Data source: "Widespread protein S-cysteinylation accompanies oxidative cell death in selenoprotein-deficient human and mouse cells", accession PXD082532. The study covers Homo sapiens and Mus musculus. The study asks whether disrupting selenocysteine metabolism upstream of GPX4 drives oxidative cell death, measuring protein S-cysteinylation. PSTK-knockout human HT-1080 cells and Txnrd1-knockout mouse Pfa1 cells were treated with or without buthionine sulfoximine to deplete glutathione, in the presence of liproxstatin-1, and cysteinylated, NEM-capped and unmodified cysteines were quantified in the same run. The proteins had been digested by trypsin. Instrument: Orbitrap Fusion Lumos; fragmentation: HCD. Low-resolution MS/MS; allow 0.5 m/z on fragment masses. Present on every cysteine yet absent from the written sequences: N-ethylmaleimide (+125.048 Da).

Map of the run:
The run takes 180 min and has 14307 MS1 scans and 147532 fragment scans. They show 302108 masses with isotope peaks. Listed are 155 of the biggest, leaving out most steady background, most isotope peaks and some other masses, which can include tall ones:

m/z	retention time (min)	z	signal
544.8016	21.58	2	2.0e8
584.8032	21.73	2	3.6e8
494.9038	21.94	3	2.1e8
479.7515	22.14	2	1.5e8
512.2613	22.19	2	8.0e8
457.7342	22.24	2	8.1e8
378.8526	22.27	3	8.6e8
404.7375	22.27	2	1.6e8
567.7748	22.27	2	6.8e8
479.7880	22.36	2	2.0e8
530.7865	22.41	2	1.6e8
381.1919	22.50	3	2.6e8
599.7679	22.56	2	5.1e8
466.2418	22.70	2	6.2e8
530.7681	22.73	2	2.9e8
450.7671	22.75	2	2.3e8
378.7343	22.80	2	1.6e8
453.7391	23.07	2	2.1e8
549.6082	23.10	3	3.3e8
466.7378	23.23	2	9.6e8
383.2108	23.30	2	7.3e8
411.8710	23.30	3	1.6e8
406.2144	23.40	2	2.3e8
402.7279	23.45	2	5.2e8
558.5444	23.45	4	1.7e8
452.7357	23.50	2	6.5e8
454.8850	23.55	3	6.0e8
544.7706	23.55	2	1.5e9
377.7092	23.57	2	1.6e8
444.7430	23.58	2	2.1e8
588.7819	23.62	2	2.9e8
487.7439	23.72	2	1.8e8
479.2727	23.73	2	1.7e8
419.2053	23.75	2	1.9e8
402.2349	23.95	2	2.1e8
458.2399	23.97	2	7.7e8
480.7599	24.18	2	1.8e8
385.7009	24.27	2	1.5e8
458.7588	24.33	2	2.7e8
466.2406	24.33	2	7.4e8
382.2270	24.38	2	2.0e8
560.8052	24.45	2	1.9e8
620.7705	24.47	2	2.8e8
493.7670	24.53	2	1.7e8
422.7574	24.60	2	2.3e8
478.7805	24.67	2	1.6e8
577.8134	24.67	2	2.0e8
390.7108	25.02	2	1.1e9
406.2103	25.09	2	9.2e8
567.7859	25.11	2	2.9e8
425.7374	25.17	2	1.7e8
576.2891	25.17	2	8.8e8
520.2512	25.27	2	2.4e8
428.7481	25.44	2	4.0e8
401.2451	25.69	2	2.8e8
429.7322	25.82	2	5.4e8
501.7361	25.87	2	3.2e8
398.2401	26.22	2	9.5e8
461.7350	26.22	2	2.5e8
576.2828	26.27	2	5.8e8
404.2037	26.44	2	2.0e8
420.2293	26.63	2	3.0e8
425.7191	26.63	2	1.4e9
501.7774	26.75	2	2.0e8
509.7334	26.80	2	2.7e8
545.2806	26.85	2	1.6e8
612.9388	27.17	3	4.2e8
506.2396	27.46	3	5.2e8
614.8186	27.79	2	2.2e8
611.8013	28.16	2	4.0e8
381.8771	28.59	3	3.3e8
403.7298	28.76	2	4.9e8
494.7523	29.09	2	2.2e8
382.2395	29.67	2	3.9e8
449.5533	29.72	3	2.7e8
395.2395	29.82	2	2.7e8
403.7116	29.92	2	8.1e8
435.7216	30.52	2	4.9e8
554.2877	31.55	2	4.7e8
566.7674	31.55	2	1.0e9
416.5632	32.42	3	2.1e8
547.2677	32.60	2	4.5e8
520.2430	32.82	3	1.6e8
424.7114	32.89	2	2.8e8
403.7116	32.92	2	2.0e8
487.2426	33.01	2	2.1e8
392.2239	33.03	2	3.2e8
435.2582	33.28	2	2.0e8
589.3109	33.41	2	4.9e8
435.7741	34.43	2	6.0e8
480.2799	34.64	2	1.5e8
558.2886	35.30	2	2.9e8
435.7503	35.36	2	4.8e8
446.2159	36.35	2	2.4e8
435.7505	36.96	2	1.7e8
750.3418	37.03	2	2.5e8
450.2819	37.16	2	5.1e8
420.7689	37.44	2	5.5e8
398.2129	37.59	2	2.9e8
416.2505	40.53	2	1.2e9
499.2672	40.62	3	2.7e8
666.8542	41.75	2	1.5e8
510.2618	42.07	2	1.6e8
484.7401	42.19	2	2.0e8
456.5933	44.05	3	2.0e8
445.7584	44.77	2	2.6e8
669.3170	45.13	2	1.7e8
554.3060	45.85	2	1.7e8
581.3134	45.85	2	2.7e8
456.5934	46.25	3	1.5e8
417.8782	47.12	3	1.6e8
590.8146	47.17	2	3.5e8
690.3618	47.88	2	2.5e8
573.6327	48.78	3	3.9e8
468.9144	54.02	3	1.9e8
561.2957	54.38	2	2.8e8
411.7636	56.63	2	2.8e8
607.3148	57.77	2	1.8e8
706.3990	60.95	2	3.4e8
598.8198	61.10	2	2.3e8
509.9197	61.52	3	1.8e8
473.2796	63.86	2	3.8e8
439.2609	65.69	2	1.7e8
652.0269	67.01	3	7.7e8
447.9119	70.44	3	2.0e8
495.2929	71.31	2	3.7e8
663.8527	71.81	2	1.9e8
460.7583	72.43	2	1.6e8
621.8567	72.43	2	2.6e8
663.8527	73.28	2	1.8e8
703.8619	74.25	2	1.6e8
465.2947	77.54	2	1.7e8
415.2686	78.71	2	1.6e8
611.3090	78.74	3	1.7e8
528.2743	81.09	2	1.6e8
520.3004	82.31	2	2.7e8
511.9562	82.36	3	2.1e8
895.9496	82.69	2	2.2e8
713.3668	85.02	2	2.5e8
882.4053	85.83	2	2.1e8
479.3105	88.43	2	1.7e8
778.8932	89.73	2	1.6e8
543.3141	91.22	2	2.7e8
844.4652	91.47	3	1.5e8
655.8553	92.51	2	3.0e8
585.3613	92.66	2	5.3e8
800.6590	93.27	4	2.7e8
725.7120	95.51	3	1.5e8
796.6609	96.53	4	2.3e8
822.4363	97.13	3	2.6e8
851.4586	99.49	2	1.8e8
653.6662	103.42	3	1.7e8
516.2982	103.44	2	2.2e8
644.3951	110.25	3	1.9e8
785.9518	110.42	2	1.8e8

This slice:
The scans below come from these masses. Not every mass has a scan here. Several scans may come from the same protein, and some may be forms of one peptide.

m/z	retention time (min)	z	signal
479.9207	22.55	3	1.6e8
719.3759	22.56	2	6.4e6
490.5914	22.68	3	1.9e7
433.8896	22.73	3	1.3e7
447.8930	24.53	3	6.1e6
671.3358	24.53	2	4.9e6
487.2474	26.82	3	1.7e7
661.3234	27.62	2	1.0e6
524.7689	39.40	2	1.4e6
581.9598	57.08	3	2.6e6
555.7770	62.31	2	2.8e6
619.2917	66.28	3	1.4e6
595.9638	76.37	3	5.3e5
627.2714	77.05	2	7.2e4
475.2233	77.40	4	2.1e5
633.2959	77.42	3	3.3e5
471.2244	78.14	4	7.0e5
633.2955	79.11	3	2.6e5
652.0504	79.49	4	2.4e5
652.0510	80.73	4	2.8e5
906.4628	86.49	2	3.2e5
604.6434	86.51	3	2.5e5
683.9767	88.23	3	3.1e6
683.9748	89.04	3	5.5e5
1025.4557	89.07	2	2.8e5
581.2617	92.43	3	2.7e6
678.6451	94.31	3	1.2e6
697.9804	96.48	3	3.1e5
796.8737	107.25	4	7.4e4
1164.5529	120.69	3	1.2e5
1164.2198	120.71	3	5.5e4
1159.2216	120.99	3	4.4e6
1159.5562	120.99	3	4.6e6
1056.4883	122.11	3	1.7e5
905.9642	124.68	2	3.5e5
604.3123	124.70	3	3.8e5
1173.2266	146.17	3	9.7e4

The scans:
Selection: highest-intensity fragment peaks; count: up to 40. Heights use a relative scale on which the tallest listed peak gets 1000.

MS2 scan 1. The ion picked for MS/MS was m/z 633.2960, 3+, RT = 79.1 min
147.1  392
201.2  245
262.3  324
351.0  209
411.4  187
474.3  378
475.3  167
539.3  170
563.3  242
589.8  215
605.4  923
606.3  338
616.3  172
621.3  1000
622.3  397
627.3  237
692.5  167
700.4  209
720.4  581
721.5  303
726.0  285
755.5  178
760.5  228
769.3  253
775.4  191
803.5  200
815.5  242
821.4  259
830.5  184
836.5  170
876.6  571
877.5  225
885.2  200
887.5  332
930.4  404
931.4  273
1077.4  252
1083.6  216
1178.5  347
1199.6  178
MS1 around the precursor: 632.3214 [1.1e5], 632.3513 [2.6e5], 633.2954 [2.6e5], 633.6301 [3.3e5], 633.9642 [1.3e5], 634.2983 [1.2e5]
Peptide: [Acetyl]-RGFAFVTFDDHDSVDK
Confidence: low, 60%
Runners-up: something unlisted [low, 40%]
Ions assigned:
mz,ion
147.1,y1
262.3,y2
411.4,b7^2
474.3,b4
539.3,y9^2
563.3,y5
589.8,y10^2
621.3,b5
622.3,b5 13C
700.4,y6
720.4,b6
721.5,b6 13C
726.0,b12^2
760.5,b13-18^2
769.3,b13^2
803.5,b7-18
815.5,y7
821.4,b7
876.6,b15^2
930.4,y8
931.4,y8 13C
1077.4,y9
1083.6,b9
1178.5,y10

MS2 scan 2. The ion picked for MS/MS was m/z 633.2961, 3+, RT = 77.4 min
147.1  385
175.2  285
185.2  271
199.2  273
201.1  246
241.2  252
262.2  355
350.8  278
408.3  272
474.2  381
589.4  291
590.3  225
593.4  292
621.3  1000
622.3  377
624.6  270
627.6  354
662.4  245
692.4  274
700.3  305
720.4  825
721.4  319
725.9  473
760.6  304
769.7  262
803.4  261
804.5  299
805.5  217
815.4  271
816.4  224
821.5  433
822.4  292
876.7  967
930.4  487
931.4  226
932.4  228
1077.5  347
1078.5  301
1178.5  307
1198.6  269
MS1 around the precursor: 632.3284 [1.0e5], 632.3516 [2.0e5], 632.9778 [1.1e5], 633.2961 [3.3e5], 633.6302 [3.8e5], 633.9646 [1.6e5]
Peptide: [Acetyl]-RGFAFVTFDDHDSVDK
Confidence: moderate, 65%
Runners-up: something unlisted [very low, 35%]
Ions assigned:
mz,ion
147.1,y1
199.2,b1
262.2,y2
350.8,y6^2
408.3,y7^2
474.2,b4
593.4,a5
621.3,b5
622.3,b5 13C
627.6,precursor-18^3
692.4,a6
700.3,y6
720.4,b6
721.4,b6 13C
725.9,b12^2
760.6,b13-18^2
769.7,b13^2
803.4,b7-18
804.5,b7-17
815.4,y7
821.5,b7
822.4,b7 13C
876.7,b15^2
930.4,y8
931.4,y8 13C
1077.5,y9
1078.5,y9 13C
1178.5,y10
1198.6,b10

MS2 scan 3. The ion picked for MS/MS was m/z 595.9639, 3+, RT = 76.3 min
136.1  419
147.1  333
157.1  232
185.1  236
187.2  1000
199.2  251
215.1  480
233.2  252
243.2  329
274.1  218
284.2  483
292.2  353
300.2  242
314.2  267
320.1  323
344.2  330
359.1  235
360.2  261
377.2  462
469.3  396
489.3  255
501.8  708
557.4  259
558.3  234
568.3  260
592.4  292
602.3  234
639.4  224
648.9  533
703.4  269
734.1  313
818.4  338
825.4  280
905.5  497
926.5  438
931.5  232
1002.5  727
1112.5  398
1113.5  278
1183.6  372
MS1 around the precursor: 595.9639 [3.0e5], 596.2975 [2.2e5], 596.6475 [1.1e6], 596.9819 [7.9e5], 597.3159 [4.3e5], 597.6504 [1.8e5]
Peptide: [Acetyl]-NYGILADATEQVGQHK
Confidence: high, 85%
Runners-up: something unlisted [very low, 15%]
Ions assigned:
mz,ion
136.1,Y immonium
147.1,y1
157.1,b1
284.2,y2
292.2,a2
320.1,b2
359.1,b3-18
360.2,b3-17
377.2,b3
469.3,y4
568.3,y5
592.4,y11^2
648.9,y12^2
734.1,y14^2
825.4,y7
926.5,y8
1112.5,y10
1113.5,y10 13C
1183.6,y11

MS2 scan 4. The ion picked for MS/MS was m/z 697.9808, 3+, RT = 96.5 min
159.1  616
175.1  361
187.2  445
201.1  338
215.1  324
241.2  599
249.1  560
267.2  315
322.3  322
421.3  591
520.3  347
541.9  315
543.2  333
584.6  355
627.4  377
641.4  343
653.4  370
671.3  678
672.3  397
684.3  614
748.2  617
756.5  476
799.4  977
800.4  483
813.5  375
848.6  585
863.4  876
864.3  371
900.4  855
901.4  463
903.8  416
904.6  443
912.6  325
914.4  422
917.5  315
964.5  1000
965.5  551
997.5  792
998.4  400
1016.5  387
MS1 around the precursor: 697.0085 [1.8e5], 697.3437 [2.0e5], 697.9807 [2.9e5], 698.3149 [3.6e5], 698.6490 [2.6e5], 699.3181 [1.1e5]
Peptide: [Acetyl]-SHFEQWGTLTDCVVM[Oxidation]R
Confidence: high, 85%
Runners-up: something unlisted [very low, 15%]
Ions assigned:
mz,ion
159.1,W immonium
175.1,y1
249.1,b2-18
267.2,b2
322.3,y2
421.3,y3
520.3,y4
543.2,b4
671.3,b5
863.4,y6
864.3,y6 13C
914.4,b7
964.5,y7
965.5,y7 13C

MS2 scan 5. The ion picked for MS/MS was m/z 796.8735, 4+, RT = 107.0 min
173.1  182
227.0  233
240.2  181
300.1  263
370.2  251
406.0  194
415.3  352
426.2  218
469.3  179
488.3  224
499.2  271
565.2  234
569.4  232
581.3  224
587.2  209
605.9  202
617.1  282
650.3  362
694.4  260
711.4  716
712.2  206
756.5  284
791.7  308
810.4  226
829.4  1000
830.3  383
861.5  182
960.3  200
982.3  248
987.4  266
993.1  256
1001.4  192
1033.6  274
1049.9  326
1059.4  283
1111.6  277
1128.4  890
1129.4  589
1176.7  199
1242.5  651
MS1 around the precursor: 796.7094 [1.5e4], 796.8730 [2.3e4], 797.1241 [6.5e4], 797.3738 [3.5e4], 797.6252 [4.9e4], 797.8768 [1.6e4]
Peptide: QQLVELVAEQADLEQTFNPSDPDCVDR
Confidence: high, 90%
Ions assigned:
mz,ion
370.2,b3
415.3,y6^2
469.3,b4
565.2,y9^2
581.3,b5-17
694.4,b6-17
711.4,b6
712.2,b6 13C
829.4,y6
830.3,y6 13C
1128.4,y9
1129.4,y9 13C
1242.5,y10

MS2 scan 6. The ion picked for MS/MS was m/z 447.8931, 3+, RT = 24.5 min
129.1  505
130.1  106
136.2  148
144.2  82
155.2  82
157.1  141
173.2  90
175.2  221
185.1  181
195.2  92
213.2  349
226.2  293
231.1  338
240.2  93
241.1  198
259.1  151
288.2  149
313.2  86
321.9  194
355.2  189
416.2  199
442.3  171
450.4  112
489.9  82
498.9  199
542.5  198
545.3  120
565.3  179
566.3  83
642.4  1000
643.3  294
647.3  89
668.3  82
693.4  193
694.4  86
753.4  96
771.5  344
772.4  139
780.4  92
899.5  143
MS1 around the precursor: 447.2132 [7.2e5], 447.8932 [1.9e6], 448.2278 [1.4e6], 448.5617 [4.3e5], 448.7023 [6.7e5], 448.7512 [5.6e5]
Peptide: [Acetyl]-SESPKEPEQLR
Confidence: high, 85%
Runners-up: something unlisted [very low, 15%]
Ions assigned:
mz,ion
157.1,y1-18
175.2,y1
231.1,a2
241.1,b2-18
259.1,b2
288.2,y2
321.9,y5^2
416.2,y3
450.4,y7^2
489.9,y8-18^2
498.9,y8^2
542.5,y9^2
545.3,y4
642.4,y5
643.3,y5 13C
753.4,y6-18
771.5,y6
772.4,y6 13C
780.4,b7-17
899.5,y7

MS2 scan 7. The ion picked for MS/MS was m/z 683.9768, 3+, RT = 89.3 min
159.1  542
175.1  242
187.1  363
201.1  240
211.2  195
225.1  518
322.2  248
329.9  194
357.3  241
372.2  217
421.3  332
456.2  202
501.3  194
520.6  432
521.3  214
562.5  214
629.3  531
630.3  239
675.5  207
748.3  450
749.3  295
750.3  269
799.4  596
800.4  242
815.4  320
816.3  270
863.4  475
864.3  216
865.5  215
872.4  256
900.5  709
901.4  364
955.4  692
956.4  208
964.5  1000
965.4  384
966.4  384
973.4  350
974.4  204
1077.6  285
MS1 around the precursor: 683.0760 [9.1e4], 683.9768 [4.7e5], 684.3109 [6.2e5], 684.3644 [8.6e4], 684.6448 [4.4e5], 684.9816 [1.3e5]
Against scan 4, the neutral mass is about 42.01 Da lighter. The peaks in common include that scan's y1, y2, y3, y6 and y7. Shifted by that mass: scan 4's b2 to 225.1, b4 to 501.3, b5 to 629.3, b7 to 872.4.
Peptide: SHFEQWGTLTDCVVM[Oxidation]R
Confidence: very high, 99%
Ions assigned:
mz,ion
159.1,W immonium
175.1,y1
211.2,y3^2
225.1,b2
322.2,y2
372.2,b3
421.3,y3
501.3,b4
629.3,b5
630.3,b5 13C
748.3,y5
815.4,b6 or b13^2
863.4,y6
864.3,y6 13C
872.4,b7
964.5,y7
965.4,y7 13C
973.4,b8
974.4,b8 13C
1077.6,y8

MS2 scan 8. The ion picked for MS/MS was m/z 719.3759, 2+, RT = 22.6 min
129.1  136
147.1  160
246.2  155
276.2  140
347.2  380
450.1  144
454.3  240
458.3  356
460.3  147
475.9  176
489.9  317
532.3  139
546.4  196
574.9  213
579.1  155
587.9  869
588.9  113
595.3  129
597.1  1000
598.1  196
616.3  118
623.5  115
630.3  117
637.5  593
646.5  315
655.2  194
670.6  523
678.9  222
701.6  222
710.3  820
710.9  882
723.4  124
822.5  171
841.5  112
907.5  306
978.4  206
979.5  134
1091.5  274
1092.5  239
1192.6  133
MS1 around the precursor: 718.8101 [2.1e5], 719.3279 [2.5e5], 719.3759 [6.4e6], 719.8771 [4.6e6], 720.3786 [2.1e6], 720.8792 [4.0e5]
Peptide: EDSQRPGAHLTVK
Confidence: very high, 99%
Ions assigned:
mz,ion
129.1,y1-18
147.1,y1
246.2,y2
347.2,y3
460.3,b4 or y4
489.9,y9^2 or b9^2
546.4,b10^2
616.3,b5
646.5,b12^2
655.2,y12^2
710.3,precursor-18^2
822.5,y8
841.5,b8
978.4,b9
979.5,b9 13C
1091.5,b10
1092.5,b10 13C
1192.6,b11

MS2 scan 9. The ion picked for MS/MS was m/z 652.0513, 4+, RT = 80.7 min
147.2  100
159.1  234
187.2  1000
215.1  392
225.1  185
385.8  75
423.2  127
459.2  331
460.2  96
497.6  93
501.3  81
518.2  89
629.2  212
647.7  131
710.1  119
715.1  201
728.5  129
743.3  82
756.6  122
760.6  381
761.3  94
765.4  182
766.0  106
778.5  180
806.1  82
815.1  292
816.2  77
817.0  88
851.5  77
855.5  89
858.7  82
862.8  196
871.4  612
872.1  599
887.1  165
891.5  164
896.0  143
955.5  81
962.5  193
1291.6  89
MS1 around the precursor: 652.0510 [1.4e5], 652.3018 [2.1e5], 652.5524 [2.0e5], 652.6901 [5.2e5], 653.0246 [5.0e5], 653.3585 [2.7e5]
Relative to scan 7, this peptide measures about 555.27 Da heavier. Recurring here: scan 7's b2, b4, b5 and b7.
Peptide: SHFEQWGTLTDCVVM[Oxidation]RDPNTK
Confidence: very high, 99%
Ions assigned:
mz,ion
147.2,y1
159.1,W immonium
225.1,b2
459.2,y4
460.2,y4 13C
501.3,b4
629.2,b5
647.7,precursor-18^4
710.1,y11^2
760.6,y12^2
766.0,b12^2
815.1,b6 or b13^2
817.0,y13^2
872.1,b7
896.0,y15^2
955.5,b8-18

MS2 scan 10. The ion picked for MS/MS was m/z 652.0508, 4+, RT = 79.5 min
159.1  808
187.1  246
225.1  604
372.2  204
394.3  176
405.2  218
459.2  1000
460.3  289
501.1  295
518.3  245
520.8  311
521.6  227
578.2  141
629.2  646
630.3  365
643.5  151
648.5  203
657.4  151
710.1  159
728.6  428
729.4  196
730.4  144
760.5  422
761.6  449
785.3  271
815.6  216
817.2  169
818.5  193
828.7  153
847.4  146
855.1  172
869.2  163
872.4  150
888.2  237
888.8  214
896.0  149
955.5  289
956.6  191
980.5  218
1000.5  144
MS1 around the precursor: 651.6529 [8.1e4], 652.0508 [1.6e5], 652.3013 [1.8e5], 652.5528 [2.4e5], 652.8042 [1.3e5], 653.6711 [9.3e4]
The same precursor as scan 9. Recurring here: that scan's b4, b5, b7, y4, y11^2, y12^2, y13^2 and y15^2.
Peptide: SHFEQWGTLTDCVVM[Oxidation]RDPNTK
Confidence: very high, 99%
Ions assigned:
mz,ion
159.1,W immonium
225.1,b2
372.2,b3
459.2,y4
460.3,y4 13C
501.1,b4
629.2,b5
710.1,y11^2
730.4,y6
760.5,y12^2
815.6,b13^2
817.2,y13^2
872.4,b7
896.0,y15^2

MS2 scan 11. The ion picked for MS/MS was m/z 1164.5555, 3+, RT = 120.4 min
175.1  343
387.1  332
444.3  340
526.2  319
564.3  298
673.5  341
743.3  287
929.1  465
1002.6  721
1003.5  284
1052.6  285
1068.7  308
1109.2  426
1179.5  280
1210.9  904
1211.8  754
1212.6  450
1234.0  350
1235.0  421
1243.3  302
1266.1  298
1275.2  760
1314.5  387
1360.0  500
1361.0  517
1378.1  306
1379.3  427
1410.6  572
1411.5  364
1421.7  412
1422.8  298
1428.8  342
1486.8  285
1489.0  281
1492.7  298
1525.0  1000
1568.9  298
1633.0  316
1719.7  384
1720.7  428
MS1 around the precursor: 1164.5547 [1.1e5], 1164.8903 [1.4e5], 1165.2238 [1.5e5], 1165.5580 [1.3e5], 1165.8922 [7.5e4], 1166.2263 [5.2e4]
Peptide: LSDQCTGLQGFLVFHSFGGGTGSGFTSLLM[Oxidation]ER at M+1
Confidence: high, 85%
Runners-up: something unlisted [very low, 15%]
Ions assigned:
mz,ion
175.1,y1
444.3,b4
564.3,y4
743.3,y15^2
929.1,y18^2
1002.6,y19^2
1210.9,y23^2
1266.1,y24-17^2 or y24-18^2
1314.5,y12
1360.0,y26^2
1410.6,y27^2
1428.8,y14
1633.0,y16
1719.7,y17
1720.7,y17 13C

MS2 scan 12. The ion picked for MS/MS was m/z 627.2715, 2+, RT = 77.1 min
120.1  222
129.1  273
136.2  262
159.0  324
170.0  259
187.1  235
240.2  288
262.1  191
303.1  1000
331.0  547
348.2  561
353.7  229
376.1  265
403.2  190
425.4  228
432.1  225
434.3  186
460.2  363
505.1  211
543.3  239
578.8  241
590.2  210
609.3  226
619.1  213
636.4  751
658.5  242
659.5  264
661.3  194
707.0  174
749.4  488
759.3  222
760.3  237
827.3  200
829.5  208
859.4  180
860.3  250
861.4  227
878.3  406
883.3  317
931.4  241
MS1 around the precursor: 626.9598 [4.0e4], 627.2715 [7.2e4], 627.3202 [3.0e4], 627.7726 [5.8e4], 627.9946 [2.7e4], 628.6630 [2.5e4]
Peptide: CFEISDADTK
Confidence: high, 90%
Ions assigned:
mz,ion
120.1,F immonium
129.1,y1-18
348.2,a2
376.1,b2
434.3,y4
505.1,b3
590.2,a4
636.4,y6
749.4,y7
878.3,y8

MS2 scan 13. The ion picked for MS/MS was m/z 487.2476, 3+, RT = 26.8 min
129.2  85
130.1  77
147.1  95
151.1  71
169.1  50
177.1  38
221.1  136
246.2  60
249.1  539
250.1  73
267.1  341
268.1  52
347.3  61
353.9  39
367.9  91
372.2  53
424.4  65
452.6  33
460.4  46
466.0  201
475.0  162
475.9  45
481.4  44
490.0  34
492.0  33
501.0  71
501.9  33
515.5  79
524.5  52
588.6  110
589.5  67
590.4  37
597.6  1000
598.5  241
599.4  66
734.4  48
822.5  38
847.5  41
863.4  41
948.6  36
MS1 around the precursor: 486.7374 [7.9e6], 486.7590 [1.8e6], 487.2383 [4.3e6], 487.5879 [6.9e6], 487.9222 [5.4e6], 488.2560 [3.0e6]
Compared with scan 8, the neutral mass is about 21.98 Da heavier. Recurring here: scan 8's y1, y2, y3 and y8. Shifted by that mass: scan 8's b8 to 863.4.
Peptide: EDSQRPGAHLTVK with a sodium ion in place of a proton (+21.982 Da) (unlocalised)
Confidence: high, 90%
Ions assigned:
mz,ion
129.2,y1-18
147.1,y1
246.2,y2
249.1,b2-18
267.1,b2
347.3,y3
460.4,y4
490.0,y9^2
501.0,b9^2
588.6,y11-18^2
597.6,y11^2
822.5,y8
863.4,b8

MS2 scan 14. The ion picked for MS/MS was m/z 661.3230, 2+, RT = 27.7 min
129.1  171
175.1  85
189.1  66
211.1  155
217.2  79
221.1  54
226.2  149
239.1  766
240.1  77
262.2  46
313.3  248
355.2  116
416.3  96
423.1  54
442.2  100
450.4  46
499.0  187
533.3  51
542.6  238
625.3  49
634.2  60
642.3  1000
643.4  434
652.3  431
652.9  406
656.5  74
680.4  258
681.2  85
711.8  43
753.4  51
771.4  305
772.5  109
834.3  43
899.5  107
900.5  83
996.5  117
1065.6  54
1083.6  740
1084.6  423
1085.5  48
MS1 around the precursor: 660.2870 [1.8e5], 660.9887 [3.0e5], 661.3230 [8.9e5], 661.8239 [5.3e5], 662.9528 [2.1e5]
Compared with scan 6, the neutral mass is about 20.03 Da lighter. Recurring here: that scan's y1, y3, y5, y6, y7, y7^2, y8^2 and y9^2. Shifted by that mass: scan 6's b2 to 239.1.
Peptide: SESPKEPEQLR and a sodium ion in place of a proton (+21.982 Da), position not fixed by the fragments
Confidence: high, 90%
Ions assigned:
mz,ion
175.1,y1
211.1,a2
221.1,b2-18
239.1,b2
416.3,y3
423.1,b4
450.4,y7^2
499.0,y8^2
533.3,b5-18
542.6,y9^2
625.3,y5-17
642.3,y5
643.4,y5 13C
652.3,precursor-18^2
680.4,b6
681.2,b6 13C
753.4,y6-18
771.4,y6
772.5,y6 13C
899.5,y7
996.5,y8
1065.6,y9-18
1083.6,y9
1084.6,y9 13C

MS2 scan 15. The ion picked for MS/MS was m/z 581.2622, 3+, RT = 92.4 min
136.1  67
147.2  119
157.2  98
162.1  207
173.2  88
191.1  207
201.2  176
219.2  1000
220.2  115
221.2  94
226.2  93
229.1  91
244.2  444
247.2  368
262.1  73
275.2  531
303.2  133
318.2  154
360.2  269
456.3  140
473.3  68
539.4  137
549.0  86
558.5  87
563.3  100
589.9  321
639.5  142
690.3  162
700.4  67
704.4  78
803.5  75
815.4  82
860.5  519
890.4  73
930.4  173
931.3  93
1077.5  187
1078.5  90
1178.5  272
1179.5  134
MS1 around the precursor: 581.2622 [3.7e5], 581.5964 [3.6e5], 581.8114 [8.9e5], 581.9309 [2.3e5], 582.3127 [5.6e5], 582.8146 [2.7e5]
Peptide: [Acetyl]-GFAFVTFDDHDSVDK
Confidence: high, 85%
Runners-up: something unlisted [very low, 15%]
Ions assigned:
mz,ion
147.2,y1
219.2,a2
229.1,b2-18
244.2,y2-18
247.2,b2
262.1,y2
318.2,b3
360.2,y9^3
539.4,y9^2
563.3,y5
589.9,y10^2
639.5,y11^2
700.4,y6
815.4,y7
930.4,y8
931.3,y8 13C
1077.5,y9
1078.5,y9 13C
1178.5,y10

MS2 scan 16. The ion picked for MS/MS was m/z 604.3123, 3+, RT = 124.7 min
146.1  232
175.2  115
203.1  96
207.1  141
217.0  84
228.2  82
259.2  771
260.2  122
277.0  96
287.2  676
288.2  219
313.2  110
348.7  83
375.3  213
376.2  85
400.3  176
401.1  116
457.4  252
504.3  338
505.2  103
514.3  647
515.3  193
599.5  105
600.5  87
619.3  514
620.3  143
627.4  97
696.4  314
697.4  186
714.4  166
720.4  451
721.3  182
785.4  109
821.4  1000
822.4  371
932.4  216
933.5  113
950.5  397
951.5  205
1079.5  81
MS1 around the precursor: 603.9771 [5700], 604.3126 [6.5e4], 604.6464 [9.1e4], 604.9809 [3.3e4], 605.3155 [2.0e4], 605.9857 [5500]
Peptide: [Delta:H(2)C(2)]-LFIGGLSFETTDESLR
Confidence: high, 90%
Ions assigned:
mz,ion
175.2,y1
259.2,a2
287.2,b2
288.2,y2
375.3,y3
400.3,b3
457.4,b4
504.3,y4
505.2,y4 13C
514.3,b5
515.3,b5 13C
619.3,y5
620.3,y5 13C
627.4,b6
696.4,b7-18
697.4,b7-18 13C
714.4,b7
720.4,y6
721.3,y6 13C
821.4,y7
822.4,y7 13C
932.4,y8-18
933.5,y8-18 13C
950.5,y8
951.5,y8 13C
1079.5,y9-18

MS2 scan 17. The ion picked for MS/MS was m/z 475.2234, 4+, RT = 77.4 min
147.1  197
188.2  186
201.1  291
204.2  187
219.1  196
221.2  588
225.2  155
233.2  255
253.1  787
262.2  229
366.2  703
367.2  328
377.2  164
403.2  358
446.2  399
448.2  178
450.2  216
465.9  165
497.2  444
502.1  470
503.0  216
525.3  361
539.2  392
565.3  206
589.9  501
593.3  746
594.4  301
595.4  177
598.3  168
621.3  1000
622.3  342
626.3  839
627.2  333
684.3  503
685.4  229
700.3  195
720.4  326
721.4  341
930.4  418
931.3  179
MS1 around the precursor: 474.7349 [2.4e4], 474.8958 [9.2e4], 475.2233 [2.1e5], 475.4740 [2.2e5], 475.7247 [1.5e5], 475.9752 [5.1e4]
Compared with scan 15, this peptide measures about 156.10 Da heavier. Shared peaks include scan 15's y1, y2, y6, y8, y9^2 and y10^2. Shifted by that mass: scan 15's b2 to 403.2 (b3 here).
Peptide: [Acetyl]-RGFAFVTFDDHDSVDK
Confidence: moderate, 75%
Runners-up: something unlisted [very low, 25%]
Ions assigned:
mz,ion
147.1,y1
262.2,y2
403.2,b3
446.2,b11^3 or a4
448.2,y4
465.9,y8^2
539.2,y9^2
589.9,y10^2
621.3,b5
622.3,b5 13C
700.3,y6
720.4,b6
930.4,y8
931.3,y8 13C

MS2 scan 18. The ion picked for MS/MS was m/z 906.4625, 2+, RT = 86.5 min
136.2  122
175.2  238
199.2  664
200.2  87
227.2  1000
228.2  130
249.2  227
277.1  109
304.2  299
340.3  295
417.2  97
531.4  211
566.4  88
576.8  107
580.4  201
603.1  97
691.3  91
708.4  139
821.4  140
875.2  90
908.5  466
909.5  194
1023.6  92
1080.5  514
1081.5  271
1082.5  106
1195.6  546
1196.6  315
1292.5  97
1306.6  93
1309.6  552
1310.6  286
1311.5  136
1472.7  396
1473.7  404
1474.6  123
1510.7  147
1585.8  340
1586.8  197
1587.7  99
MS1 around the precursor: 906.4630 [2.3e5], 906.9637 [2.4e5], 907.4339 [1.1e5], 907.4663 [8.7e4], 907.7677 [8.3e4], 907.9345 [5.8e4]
Peptide: LILYNDGDSLQYIER
Confidence: very high, 99%
Ions assigned:
mz,ion
136.2,Y immonium
175.2,y1
199.2,a2
227.2,b2
304.2,y2
340.3,b3
417.2,y3
580.4,y4
691.3,y5-17
708.4,y5
821.4,y6
908.5,y7
909.5,y7 13C
1023.6,y8
1080.5,y9
1081.5,y9 13C
1195.6,y10
1196.6,y10 13C
1292.5,y11-17
1309.6,y11
1310.6,y11 13C
1472.7,y12
1473.7,y12 13C
1585.8,y13
1586.8,y13 13C

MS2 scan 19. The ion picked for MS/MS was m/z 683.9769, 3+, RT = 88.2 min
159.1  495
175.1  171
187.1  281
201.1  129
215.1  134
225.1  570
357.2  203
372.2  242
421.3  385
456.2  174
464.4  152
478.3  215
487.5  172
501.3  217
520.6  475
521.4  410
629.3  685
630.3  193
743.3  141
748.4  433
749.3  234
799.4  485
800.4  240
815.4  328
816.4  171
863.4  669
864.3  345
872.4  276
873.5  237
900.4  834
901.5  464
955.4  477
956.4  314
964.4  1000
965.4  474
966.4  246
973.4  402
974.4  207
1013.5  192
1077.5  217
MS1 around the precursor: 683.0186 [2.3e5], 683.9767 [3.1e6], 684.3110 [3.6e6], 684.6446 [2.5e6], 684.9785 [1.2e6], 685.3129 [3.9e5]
Same precursor as scan 7. Recurring here: scan 7's b7, b8, y1, y3, y5, y6, y7 and y8.
Peptide: SHFEQWGTLTDCVVM[Oxidation]R
Confidence: very high, 99%
Ions assigned:
mz,ion
159.1,W immonium
175.1,y1
225.1,b2
372.2,b3
421.3,y3
478.3,b8-18^2
487.5,b8^2
501.3,b4
629.3,b5
630.3,b5 13C
748.4,y5
749.3,y5 13C
815.4,b6 or b13^2
863.4,y6
864.3,y6 13C
872.4,b7
955.4,b8-18
956.4,b8-18 13C
964.4,y7
965.4,y7 13C
973.4,b8
974.4,b8 13C
1077.5,y8

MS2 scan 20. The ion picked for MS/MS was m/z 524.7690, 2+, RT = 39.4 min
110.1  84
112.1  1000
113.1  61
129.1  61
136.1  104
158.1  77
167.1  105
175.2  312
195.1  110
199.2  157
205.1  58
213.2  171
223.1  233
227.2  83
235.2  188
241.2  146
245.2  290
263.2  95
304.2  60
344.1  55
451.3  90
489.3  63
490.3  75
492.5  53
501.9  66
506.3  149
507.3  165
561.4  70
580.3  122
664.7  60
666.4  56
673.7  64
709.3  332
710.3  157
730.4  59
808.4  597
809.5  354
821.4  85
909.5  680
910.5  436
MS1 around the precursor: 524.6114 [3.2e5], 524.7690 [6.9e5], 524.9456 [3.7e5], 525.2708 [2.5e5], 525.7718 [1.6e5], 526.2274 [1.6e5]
Peptide: [Acetyl]-PTVEELYR
Confidence: very high, 99%
Ions assigned:
mz,ion
112.1,a1
136.1,Y immonium
158.1,y1-17
175.2,y1
213.2,a2
223.1,b2-18
241.2,b2
451.3,y3
580.3,y4
709.3,y5
710.3,y5 13C
808.4,y6
809.5,y6 13C
909.5,y7
910.5,y7 13C

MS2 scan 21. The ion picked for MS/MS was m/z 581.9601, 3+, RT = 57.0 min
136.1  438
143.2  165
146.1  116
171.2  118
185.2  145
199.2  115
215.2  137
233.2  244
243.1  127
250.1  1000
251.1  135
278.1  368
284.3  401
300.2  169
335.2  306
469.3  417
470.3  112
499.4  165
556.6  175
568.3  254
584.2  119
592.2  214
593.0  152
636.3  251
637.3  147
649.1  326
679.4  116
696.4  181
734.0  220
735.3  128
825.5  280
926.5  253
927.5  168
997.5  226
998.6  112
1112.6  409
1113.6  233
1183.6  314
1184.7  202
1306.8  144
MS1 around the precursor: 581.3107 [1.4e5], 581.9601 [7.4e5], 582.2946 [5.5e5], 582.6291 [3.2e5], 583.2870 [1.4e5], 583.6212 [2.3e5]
Compared with scan 3, this peptide measures about 42.01 Da lighter. The peaks in common include that scan's y5, y7, y8, y10, y11, y11^2, y12^2 and y14^2. Moved by the same mass: scan 3's b2 to 278.1, b3 to 335.2.
Peptide: NYGILADATEQVGQHK
Confidence: very high, 99%
Ions assigned:
mz,ion
136.1,Y immonium
250.1,a2
278.1,b2
284.3,y2
335.2,b3
469.3,y4
470.3,y4 13C
499.4,y9^2
556.6,y10^2
568.3,y5
592.2,y11^2
649.1,y12^2
679.4,y6-17
696.4,y6
734.0,y14^2
825.5,y7
926.5,y8
927.5,y8 13C
997.5,y9
998.6,y9 13C
1112.6,y10
1113.6,y10 13C
1183.6,y11
1184.7,y11 13C

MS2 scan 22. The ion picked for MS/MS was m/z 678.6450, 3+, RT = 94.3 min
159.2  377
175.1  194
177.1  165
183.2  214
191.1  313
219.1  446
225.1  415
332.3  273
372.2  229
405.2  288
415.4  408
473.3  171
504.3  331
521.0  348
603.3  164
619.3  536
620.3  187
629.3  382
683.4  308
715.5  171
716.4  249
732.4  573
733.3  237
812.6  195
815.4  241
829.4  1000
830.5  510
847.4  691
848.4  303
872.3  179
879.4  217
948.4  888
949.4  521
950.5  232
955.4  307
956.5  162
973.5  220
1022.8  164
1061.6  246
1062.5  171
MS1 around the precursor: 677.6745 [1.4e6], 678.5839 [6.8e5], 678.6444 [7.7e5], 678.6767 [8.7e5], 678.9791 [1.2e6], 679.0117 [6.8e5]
Compared with scan 7, the neutral mass is about 16.00 Da lighter. Shared peaks include scan 7's b2, b3, b5, b7, b8 and y1. Moved by the same mass: scan 7's y3 to 405.2, y5 to 732.4, y6 to 847.4, y7 to 948.4, y8 to 1061.6.
Peptide: SHFEQWGTLTDCVVMR
Confidence: very high, 99%
Ions assigned:
mz,ion
159.2,W immonium
175.1,y1
225.1,b2
372.2,b3
405.2,y3
473.3,a4
504.3,y4
629.3,b5
732.4,y5
733.3,y5 13C
815.4,b6 or b13^2
829.4,y6-18
830.5,y6-18 13C
847.4,y6
848.4,y6 13C
872.3,b7
948.4,y7
949.4,y7 13C
955.4,b8-18
956.5,b8-18 13C
973.5,b8
1061.6,y8
1062.5,y8 13C

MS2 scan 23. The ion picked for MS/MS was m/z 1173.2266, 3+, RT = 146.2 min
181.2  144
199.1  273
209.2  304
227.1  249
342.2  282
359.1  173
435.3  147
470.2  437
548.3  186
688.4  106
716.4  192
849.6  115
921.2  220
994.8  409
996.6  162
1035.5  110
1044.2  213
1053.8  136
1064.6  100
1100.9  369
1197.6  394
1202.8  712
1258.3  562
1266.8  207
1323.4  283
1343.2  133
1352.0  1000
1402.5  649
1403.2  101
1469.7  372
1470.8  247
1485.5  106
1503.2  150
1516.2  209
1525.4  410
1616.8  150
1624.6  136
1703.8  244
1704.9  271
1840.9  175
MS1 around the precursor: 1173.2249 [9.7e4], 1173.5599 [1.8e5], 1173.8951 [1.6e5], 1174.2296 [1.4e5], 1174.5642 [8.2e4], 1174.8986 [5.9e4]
Peptide: unidentified

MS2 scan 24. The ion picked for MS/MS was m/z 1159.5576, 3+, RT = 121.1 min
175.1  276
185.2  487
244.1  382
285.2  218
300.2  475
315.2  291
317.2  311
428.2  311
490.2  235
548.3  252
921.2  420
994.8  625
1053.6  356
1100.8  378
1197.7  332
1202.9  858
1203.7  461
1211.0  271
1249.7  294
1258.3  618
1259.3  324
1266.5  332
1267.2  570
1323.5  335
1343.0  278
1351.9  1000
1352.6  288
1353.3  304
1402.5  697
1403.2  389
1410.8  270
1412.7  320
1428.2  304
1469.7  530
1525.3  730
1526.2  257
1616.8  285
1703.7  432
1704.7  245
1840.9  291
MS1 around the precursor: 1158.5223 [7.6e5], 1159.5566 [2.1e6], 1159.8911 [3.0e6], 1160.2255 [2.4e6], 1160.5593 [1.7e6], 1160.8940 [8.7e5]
Peptide: LSDQCTGLQGFLVFHSFGGGTGSGFTSLLMER at M+2
Confidence: very high, 98%
Ions assigned:
mz,ion
175.1,y1
548.3,y4
921.2,y18^2
994.8,y19^2
1053.6,y9
1100.8,y21^2
1197.7,y11
1202.9,y23^2
1266.5,y24^2
1323.5,y25^2
1343.0,y26-18^2 or y26-17^2
1351.9,y26^2
1402.5,y27^2
1412.7,y14
1469.7,y15
1616.8,y16
1703.7,y17
1704.7,y17 13C
1840.9,y18

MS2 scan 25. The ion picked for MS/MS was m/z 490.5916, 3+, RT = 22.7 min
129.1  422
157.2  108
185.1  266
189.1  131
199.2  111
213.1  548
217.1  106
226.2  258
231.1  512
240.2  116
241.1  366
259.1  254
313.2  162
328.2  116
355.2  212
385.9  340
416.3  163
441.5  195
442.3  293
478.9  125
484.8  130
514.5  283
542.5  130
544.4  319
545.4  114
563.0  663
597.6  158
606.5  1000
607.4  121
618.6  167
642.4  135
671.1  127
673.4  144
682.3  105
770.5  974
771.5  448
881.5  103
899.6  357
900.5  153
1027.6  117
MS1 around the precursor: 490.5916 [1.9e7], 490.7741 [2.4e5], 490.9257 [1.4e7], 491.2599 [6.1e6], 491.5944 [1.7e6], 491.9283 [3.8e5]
Compared with scan 6, this peptide measures about 128.10 Da heavier. Shared peaks include scan 6's b2. Shifted by that mass, divided by the ion's charge: scan 6's y2 to 416.3 (y3 here), y3 to 544.4 (y4 here), y4 to 673.4 (y5 here), y5 to 770.5 (y6 here), y5^2 to 385.9 (y6^2 here).
Peptide: [Acetyl]-SESPKEPEQLRK
Confidence: high, 85%
Runners-up: something unlisted [very low, 15%]
Ions assigned:
mz,ion
129.1,y1-18
231.1,a2
241.1,b2-18
259.1,b2
328.2,b3-18
385.9,y6^2
416.3,y3
484.8,precursor-18^3
514.5,y8^2
544.4,y4
545.4,y4 13C
563.0,y9^2
606.5,y10^2
671.1,y11^2
673.4,y5
682.3,b6-18
770.5,y6
771.5,y6 13C
881.5,y7-18
899.6,y7
900.5,y7 13C
1027.6,y8

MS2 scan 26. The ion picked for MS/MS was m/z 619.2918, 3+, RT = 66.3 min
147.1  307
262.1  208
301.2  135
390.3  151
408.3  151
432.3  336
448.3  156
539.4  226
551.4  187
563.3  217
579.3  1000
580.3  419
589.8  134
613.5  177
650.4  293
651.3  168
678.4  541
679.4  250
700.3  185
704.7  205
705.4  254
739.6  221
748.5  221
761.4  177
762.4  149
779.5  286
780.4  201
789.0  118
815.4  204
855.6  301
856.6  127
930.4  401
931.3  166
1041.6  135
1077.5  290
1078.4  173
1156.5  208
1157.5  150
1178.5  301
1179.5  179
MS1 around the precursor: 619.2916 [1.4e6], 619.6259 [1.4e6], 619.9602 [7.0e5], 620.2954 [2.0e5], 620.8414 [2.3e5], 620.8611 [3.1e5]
Compared with scan 15, the neutral mass is about 114.09 Da heavier. Recurring here: that scan's y5, y6, y7, y8, y9, y9^2, y10 and y10^2. Moved by the same mass: that scan's b3 to 432.3 (b4 here).
Peptide: RGFAFVTFDDHDSVDK
Confidence: very high, 99%
Ions assigned:
mz,ion
147.1,y1
262.1,y2
390.3,b7^2
408.3,y7^2
432.3,b4
448.3,y4
539.4,y9^2
563.3,y5
579.3,b5
580.3,b5 13C
589.8,y10^2
613.5,precursor-18^3
650.4,a6
678.4,b6
679.4,b6 13C
700.3,y6
748.5,y13^2 or b13^2
761.4,b7-18
779.5,b7
789.0,b14-18^2
815.4,y7
855.6,b15^2
930.4,y8
931.3,y8 13C
1041.6,b9
1077.5,y9
1078.4,y9 13C
1156.5,b10
1157.5,b10 13C
1178.5,y10
1179.5,y10 13C

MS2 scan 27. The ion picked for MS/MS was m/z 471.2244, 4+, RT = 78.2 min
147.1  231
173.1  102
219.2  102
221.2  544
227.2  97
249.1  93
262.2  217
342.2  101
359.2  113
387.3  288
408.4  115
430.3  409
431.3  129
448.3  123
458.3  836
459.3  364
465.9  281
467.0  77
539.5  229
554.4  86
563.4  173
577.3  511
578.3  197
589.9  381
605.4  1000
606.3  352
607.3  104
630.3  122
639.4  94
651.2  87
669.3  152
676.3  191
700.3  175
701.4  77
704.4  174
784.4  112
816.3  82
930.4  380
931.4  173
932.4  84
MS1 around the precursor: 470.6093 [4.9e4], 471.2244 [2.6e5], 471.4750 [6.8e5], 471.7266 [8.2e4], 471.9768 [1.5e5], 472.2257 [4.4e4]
Compared with scan 26, the neutral mass is about 26.01 Da heavier. The peaks in common include that scan's y2, y4, y5, y6, y7^2, y8, y9^2 and y10^2. Moved by the same mass: scan 26's b4 to 458.3, b5 to 605.4, b6 to 704.4.
Peptide: [Delta:H(2)C(2)]-RGFAFVTFDDHDSVDK
Confidence: moderate, 80%
Runners-up: something unlisted [very low, 20%]
Ions assigned:
mz,ion
147.1,y1
262.2,y2
359.2,a3
387.3,b3
408.4,y7^2
430.3,y4-18 or a4
448.3,y4
458.3,b4
465.9,y8^2
539.5,y9^2
563.4,y5
577.3,a5
589.9,y10^2
605.4,b5
606.3,b5 13C
630.3,y11-18^2
639.4,y11^2
700.3,y6
701.4,y6 13C
704.4,b6
930.4,y8
931.4,y8 13C

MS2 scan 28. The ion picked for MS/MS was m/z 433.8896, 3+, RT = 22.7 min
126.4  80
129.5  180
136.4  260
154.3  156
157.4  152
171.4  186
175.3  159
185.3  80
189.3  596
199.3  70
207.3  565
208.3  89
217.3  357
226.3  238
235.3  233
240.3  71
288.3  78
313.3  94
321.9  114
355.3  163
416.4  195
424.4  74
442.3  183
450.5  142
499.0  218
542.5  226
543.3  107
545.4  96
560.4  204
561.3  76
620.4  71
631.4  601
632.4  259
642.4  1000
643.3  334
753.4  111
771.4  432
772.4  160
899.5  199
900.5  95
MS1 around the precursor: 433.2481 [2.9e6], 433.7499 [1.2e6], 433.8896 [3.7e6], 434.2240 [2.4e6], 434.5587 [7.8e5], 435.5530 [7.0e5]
Relative to scan 14, this peptide measures about 21.98 Da lighter. Shared peaks include scan 14's y1, y3, y5, y6, y7, y7^2, y8^2 and y9^2. Moved by the same mass: that scan's b2 to 217.3.
Peptide: SESPKEPEQLR
Confidence: very high, 99%
Ions assigned:
mz,ion
175.3,y1
217.3,b2
288.3,y2
321.9,y5^2
416.4,y3
450.5,y7^2
499.0,y8^2
542.5,y9^2
545.4,y4
642.4,y5
643.3,y5 13C
753.4,y6-18
771.4,y6
772.4,y6 13C
899.5,y7
900.5,y7 13C

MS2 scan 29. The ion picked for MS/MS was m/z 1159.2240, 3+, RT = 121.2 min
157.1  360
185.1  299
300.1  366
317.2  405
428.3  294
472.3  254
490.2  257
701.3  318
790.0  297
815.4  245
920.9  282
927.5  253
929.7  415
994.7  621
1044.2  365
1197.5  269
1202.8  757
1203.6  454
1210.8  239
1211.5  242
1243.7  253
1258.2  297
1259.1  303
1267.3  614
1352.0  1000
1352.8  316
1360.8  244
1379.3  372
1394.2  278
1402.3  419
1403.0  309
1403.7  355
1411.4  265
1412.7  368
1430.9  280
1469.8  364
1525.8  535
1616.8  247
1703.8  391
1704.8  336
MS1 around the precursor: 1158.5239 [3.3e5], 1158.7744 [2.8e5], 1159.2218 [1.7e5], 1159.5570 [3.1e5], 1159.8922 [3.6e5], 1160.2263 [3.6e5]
Peptide: LSDQCTGLQGFLVFHSFGGGTGSGFTSLLMER at M+1
Confidence: high, 90%
Ions assigned:
mz,ion
157.1,y1-18
472.3,b8^2
920.9,y18^2 or b16-18^2
929.7,b16^2
994.7,y19^2
1044.2,y20^2
1197.5,y11
1202.8,y23^2
1211.5,b23^2
1352.0,y26^2
1360.8,a12
1402.3,y27^2
1412.7,y14
1469.8,y15
1616.8,y16
1703.8,y17
1704.8,y17 13C

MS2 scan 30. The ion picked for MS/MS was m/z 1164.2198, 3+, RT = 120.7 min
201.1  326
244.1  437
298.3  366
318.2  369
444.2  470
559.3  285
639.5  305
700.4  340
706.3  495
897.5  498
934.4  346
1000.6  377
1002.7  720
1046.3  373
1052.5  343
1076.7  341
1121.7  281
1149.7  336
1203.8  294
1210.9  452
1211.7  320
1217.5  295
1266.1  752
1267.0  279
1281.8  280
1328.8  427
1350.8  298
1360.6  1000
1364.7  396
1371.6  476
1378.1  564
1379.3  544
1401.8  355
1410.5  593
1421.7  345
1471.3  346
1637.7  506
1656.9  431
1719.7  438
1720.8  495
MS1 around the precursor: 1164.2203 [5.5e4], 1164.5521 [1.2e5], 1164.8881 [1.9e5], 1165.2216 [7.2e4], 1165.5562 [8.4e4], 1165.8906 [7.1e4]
Peptide: LSDQCTGLQGFLVFHSFGGGTGSGFTSLLM[Oxidation]ER
Confidence: high, 90%
Ions assigned:
mz,ion
201.1,b2
444.2,b4
1002.7,y19^2
1052.5,y20^2 or y9-17
1210.9,y23^2
1211.7,b23^2
1350.8,y26-18^2
1371.6,y13
1410.5,y27^2
1719.7,y17
1720.8,y17 13C

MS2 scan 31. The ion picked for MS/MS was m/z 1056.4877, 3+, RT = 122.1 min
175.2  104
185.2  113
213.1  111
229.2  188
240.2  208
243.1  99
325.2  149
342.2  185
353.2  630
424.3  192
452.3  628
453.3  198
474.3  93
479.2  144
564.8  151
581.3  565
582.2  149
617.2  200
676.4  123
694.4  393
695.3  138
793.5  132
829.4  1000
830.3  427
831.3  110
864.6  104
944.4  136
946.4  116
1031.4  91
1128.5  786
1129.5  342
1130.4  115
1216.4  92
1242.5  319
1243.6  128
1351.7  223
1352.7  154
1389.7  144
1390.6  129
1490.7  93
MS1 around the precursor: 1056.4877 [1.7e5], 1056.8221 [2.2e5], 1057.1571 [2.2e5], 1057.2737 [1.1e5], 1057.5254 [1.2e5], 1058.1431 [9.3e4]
Against scan 5, this peptide measures about 17.02 Da lighter. Recurring here: that scan's y6, y9, y9^2 and y10. Moved by the same mass: that scan's b3 to 353.2, b4 to 452.3, b6 to 694.4.
Peptide: [Gln->pyro-Glu]-QQLVELVAEQADLEQTFNPSDPDCVDR
Confidence: very high, 99%
Ions assigned:
mz,ion
175.2,y1
240.2,b2
325.2,a3
353.2,b3
424.3,a4
452.3,b4
453.3,b4 13C
564.8,y9^2
581.3,b5
582.2,b5 13C
617.2,y4
676.4,b6-18
694.4,b6
695.3,b6 13C
793.5,b7
829.4,y6
830.3,y6 13C
864.6,b8
944.4,y7
1031.4,y8
1128.5,y9
1129.5,y9 13C
1242.5,y10
1243.6,y10 13C
1389.7,y11
1390.6,y11 13C
1490.7,y12

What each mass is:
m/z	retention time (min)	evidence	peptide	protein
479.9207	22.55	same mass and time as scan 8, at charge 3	EDSQRPGAHLTVK	HNRNPA1 (or a close relative)
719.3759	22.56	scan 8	EDSQRPGAHLTVK	HNRNPA1 (or a close relative)
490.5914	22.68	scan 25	[Acetyl]-SESPKEPEQLRK	HNRNPA1 (or a close relative)
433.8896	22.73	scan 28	SESPKEPEQLR	HNRNPA1 (or a close relative)
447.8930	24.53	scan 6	[Acetyl]-SESPKEPEQLR	HNRNPA1 (or a close relative)
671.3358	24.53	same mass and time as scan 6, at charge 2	[Acetyl]-SESPKEPEQLR	HNRNPA1 (or a close relative)
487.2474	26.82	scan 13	EDSQRPGAHLTVK with a sodium ion in place of a proton (+21.982 Da) (unlocalised)	HNRNPA1 (or a close relative)
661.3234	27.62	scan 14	SESPKEPEQLR with a sodium ion in place of a proton (+21.982 Da); the site is not settled	HNRNPA1 (or a close relative)
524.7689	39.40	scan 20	[Acetyl]-PTVEELYR	API5
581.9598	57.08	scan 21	NYGILADATEQVGQHK	API5
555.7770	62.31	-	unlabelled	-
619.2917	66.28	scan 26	RGFAFVTFDDHDSVDK	HNRNPA1 (or a close relative)
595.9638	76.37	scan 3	[Acetyl]-NYGILADATEQVGQHK	API5
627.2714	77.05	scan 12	CFEISDADTK	PLK1
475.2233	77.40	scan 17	[Acetyl]-RGFAFVTFDDHDSVDK (uncertain)	HNRNPA1 (or a close relative), if the peptide is right
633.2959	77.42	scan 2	[Acetyl]-RGFAFVTFDDHDSVDK (uncertain)	HNRNPA1 (or a close relative), if the peptide is right
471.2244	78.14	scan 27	[Delta:H(2)C(2)]-RGFAFVTFDDHDSVDK (uncertain)	HNRNPA1 (or a close relative), if the peptide is right
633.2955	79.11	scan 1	[Acetyl]-RGFAFVTFDDHDSVDK (uncertain)	HNRNPA1 (or a close relative), if the peptide is right
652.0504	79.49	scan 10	SHFEQWGTLTDCVVM[Oxidation]RDPNTK	HNRNPA1 (or a close relative)
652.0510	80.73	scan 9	SHFEQWGTLTDCVVM[Oxidation]RDPNTK	HNRNPA1 (or a close relative)
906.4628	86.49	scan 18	LILYNDGDSLQYIER	PLK1
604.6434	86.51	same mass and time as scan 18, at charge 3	LILYNDGDSLQYIER	PLK1
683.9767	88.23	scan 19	SHFEQWGTLTDCVVM[Oxidation]R	HNRNPA1 (or a close relative)
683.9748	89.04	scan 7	SHFEQWGTLTDCVVM[Oxidation]R	HNRNPA1 (or a close relative)
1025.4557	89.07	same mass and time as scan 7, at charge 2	SHFEQWGTLTDCVVM[Oxidation]R	HNRNPA1 (or a close relative)
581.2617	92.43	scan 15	[Acetyl]-GFAFVTFDDHDSVDK	HNRNPA1 (or a close relative)
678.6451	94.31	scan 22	SHFEQWGTLTDCVVMR	HNRNPA1 (or a close relative)
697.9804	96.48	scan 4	[Acetyl]-SHFEQWGTLTDCVVM[Oxidation]R	HNRNPA1 (or a close relative)
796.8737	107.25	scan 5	QQLVELVAEQADLEQTFNPSDPDCVDR	API5
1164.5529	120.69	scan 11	LSDQCTGLQGFLVFHSFGGGTGSGFTSLLM[Oxidation]ER at M+1	TUBA4A
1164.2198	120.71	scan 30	LSDQCTGLQGFLVFHSFGGGTGSGFTSLLM[Oxidation]ER	TUBA4A
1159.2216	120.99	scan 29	LSDQCTGLQGFLVFHSFGGGTGSGFTSLLMER at M+1	TUBA4A
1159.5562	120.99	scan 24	LSDQCTGLQGFLVFHSFGGGTGSGFTSLLMER at M+2	TUBA4A
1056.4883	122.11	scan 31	[Gln->pyro-Glu]-QQLVELVAEQADLEQTFNPSDPDCVDR	API5
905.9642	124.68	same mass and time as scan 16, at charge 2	[Delta:H(2)C(2)]-LFIGGLSFETTDESLR	HNRNPA1 (or a close relative)
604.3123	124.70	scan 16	[Delta:H(2)C(2)]-LFIGGLSFETTDESLR	HNRNPA1 (or a close relative)
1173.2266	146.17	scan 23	unlabelled	-

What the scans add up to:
- Scans 3, 5, 20, 21 and 31: 3 peptides of Apoptosis inhibitor 5 (API5, Q9BZZ5, Homo sapiens). These scans cover residues 2-25 and 211-237 of its 524 residues.
- Scans 4, 6, 7, 8, 9, 10, 13, 14, 15, 16, 19, 22, 25, 26 and 28: 8 peptides of Heterogeneous nuclear ribonucleoprotein A1 (HNRNPA1, P09651, Homo sapiens). These scans cover residues 4-52, 93-105 and 146-161 of its 372 residues. Each could also come from a close relative. Scans 1, 2, 17 and 27 may belong here too.
- Scans 12 and 18: 2 peptides of Serine/threonine-protein kinase PLK1 (PLK1, P53350, Homo sapiens). These scans cover residues 67-76 and 442-456 of its 603 residues.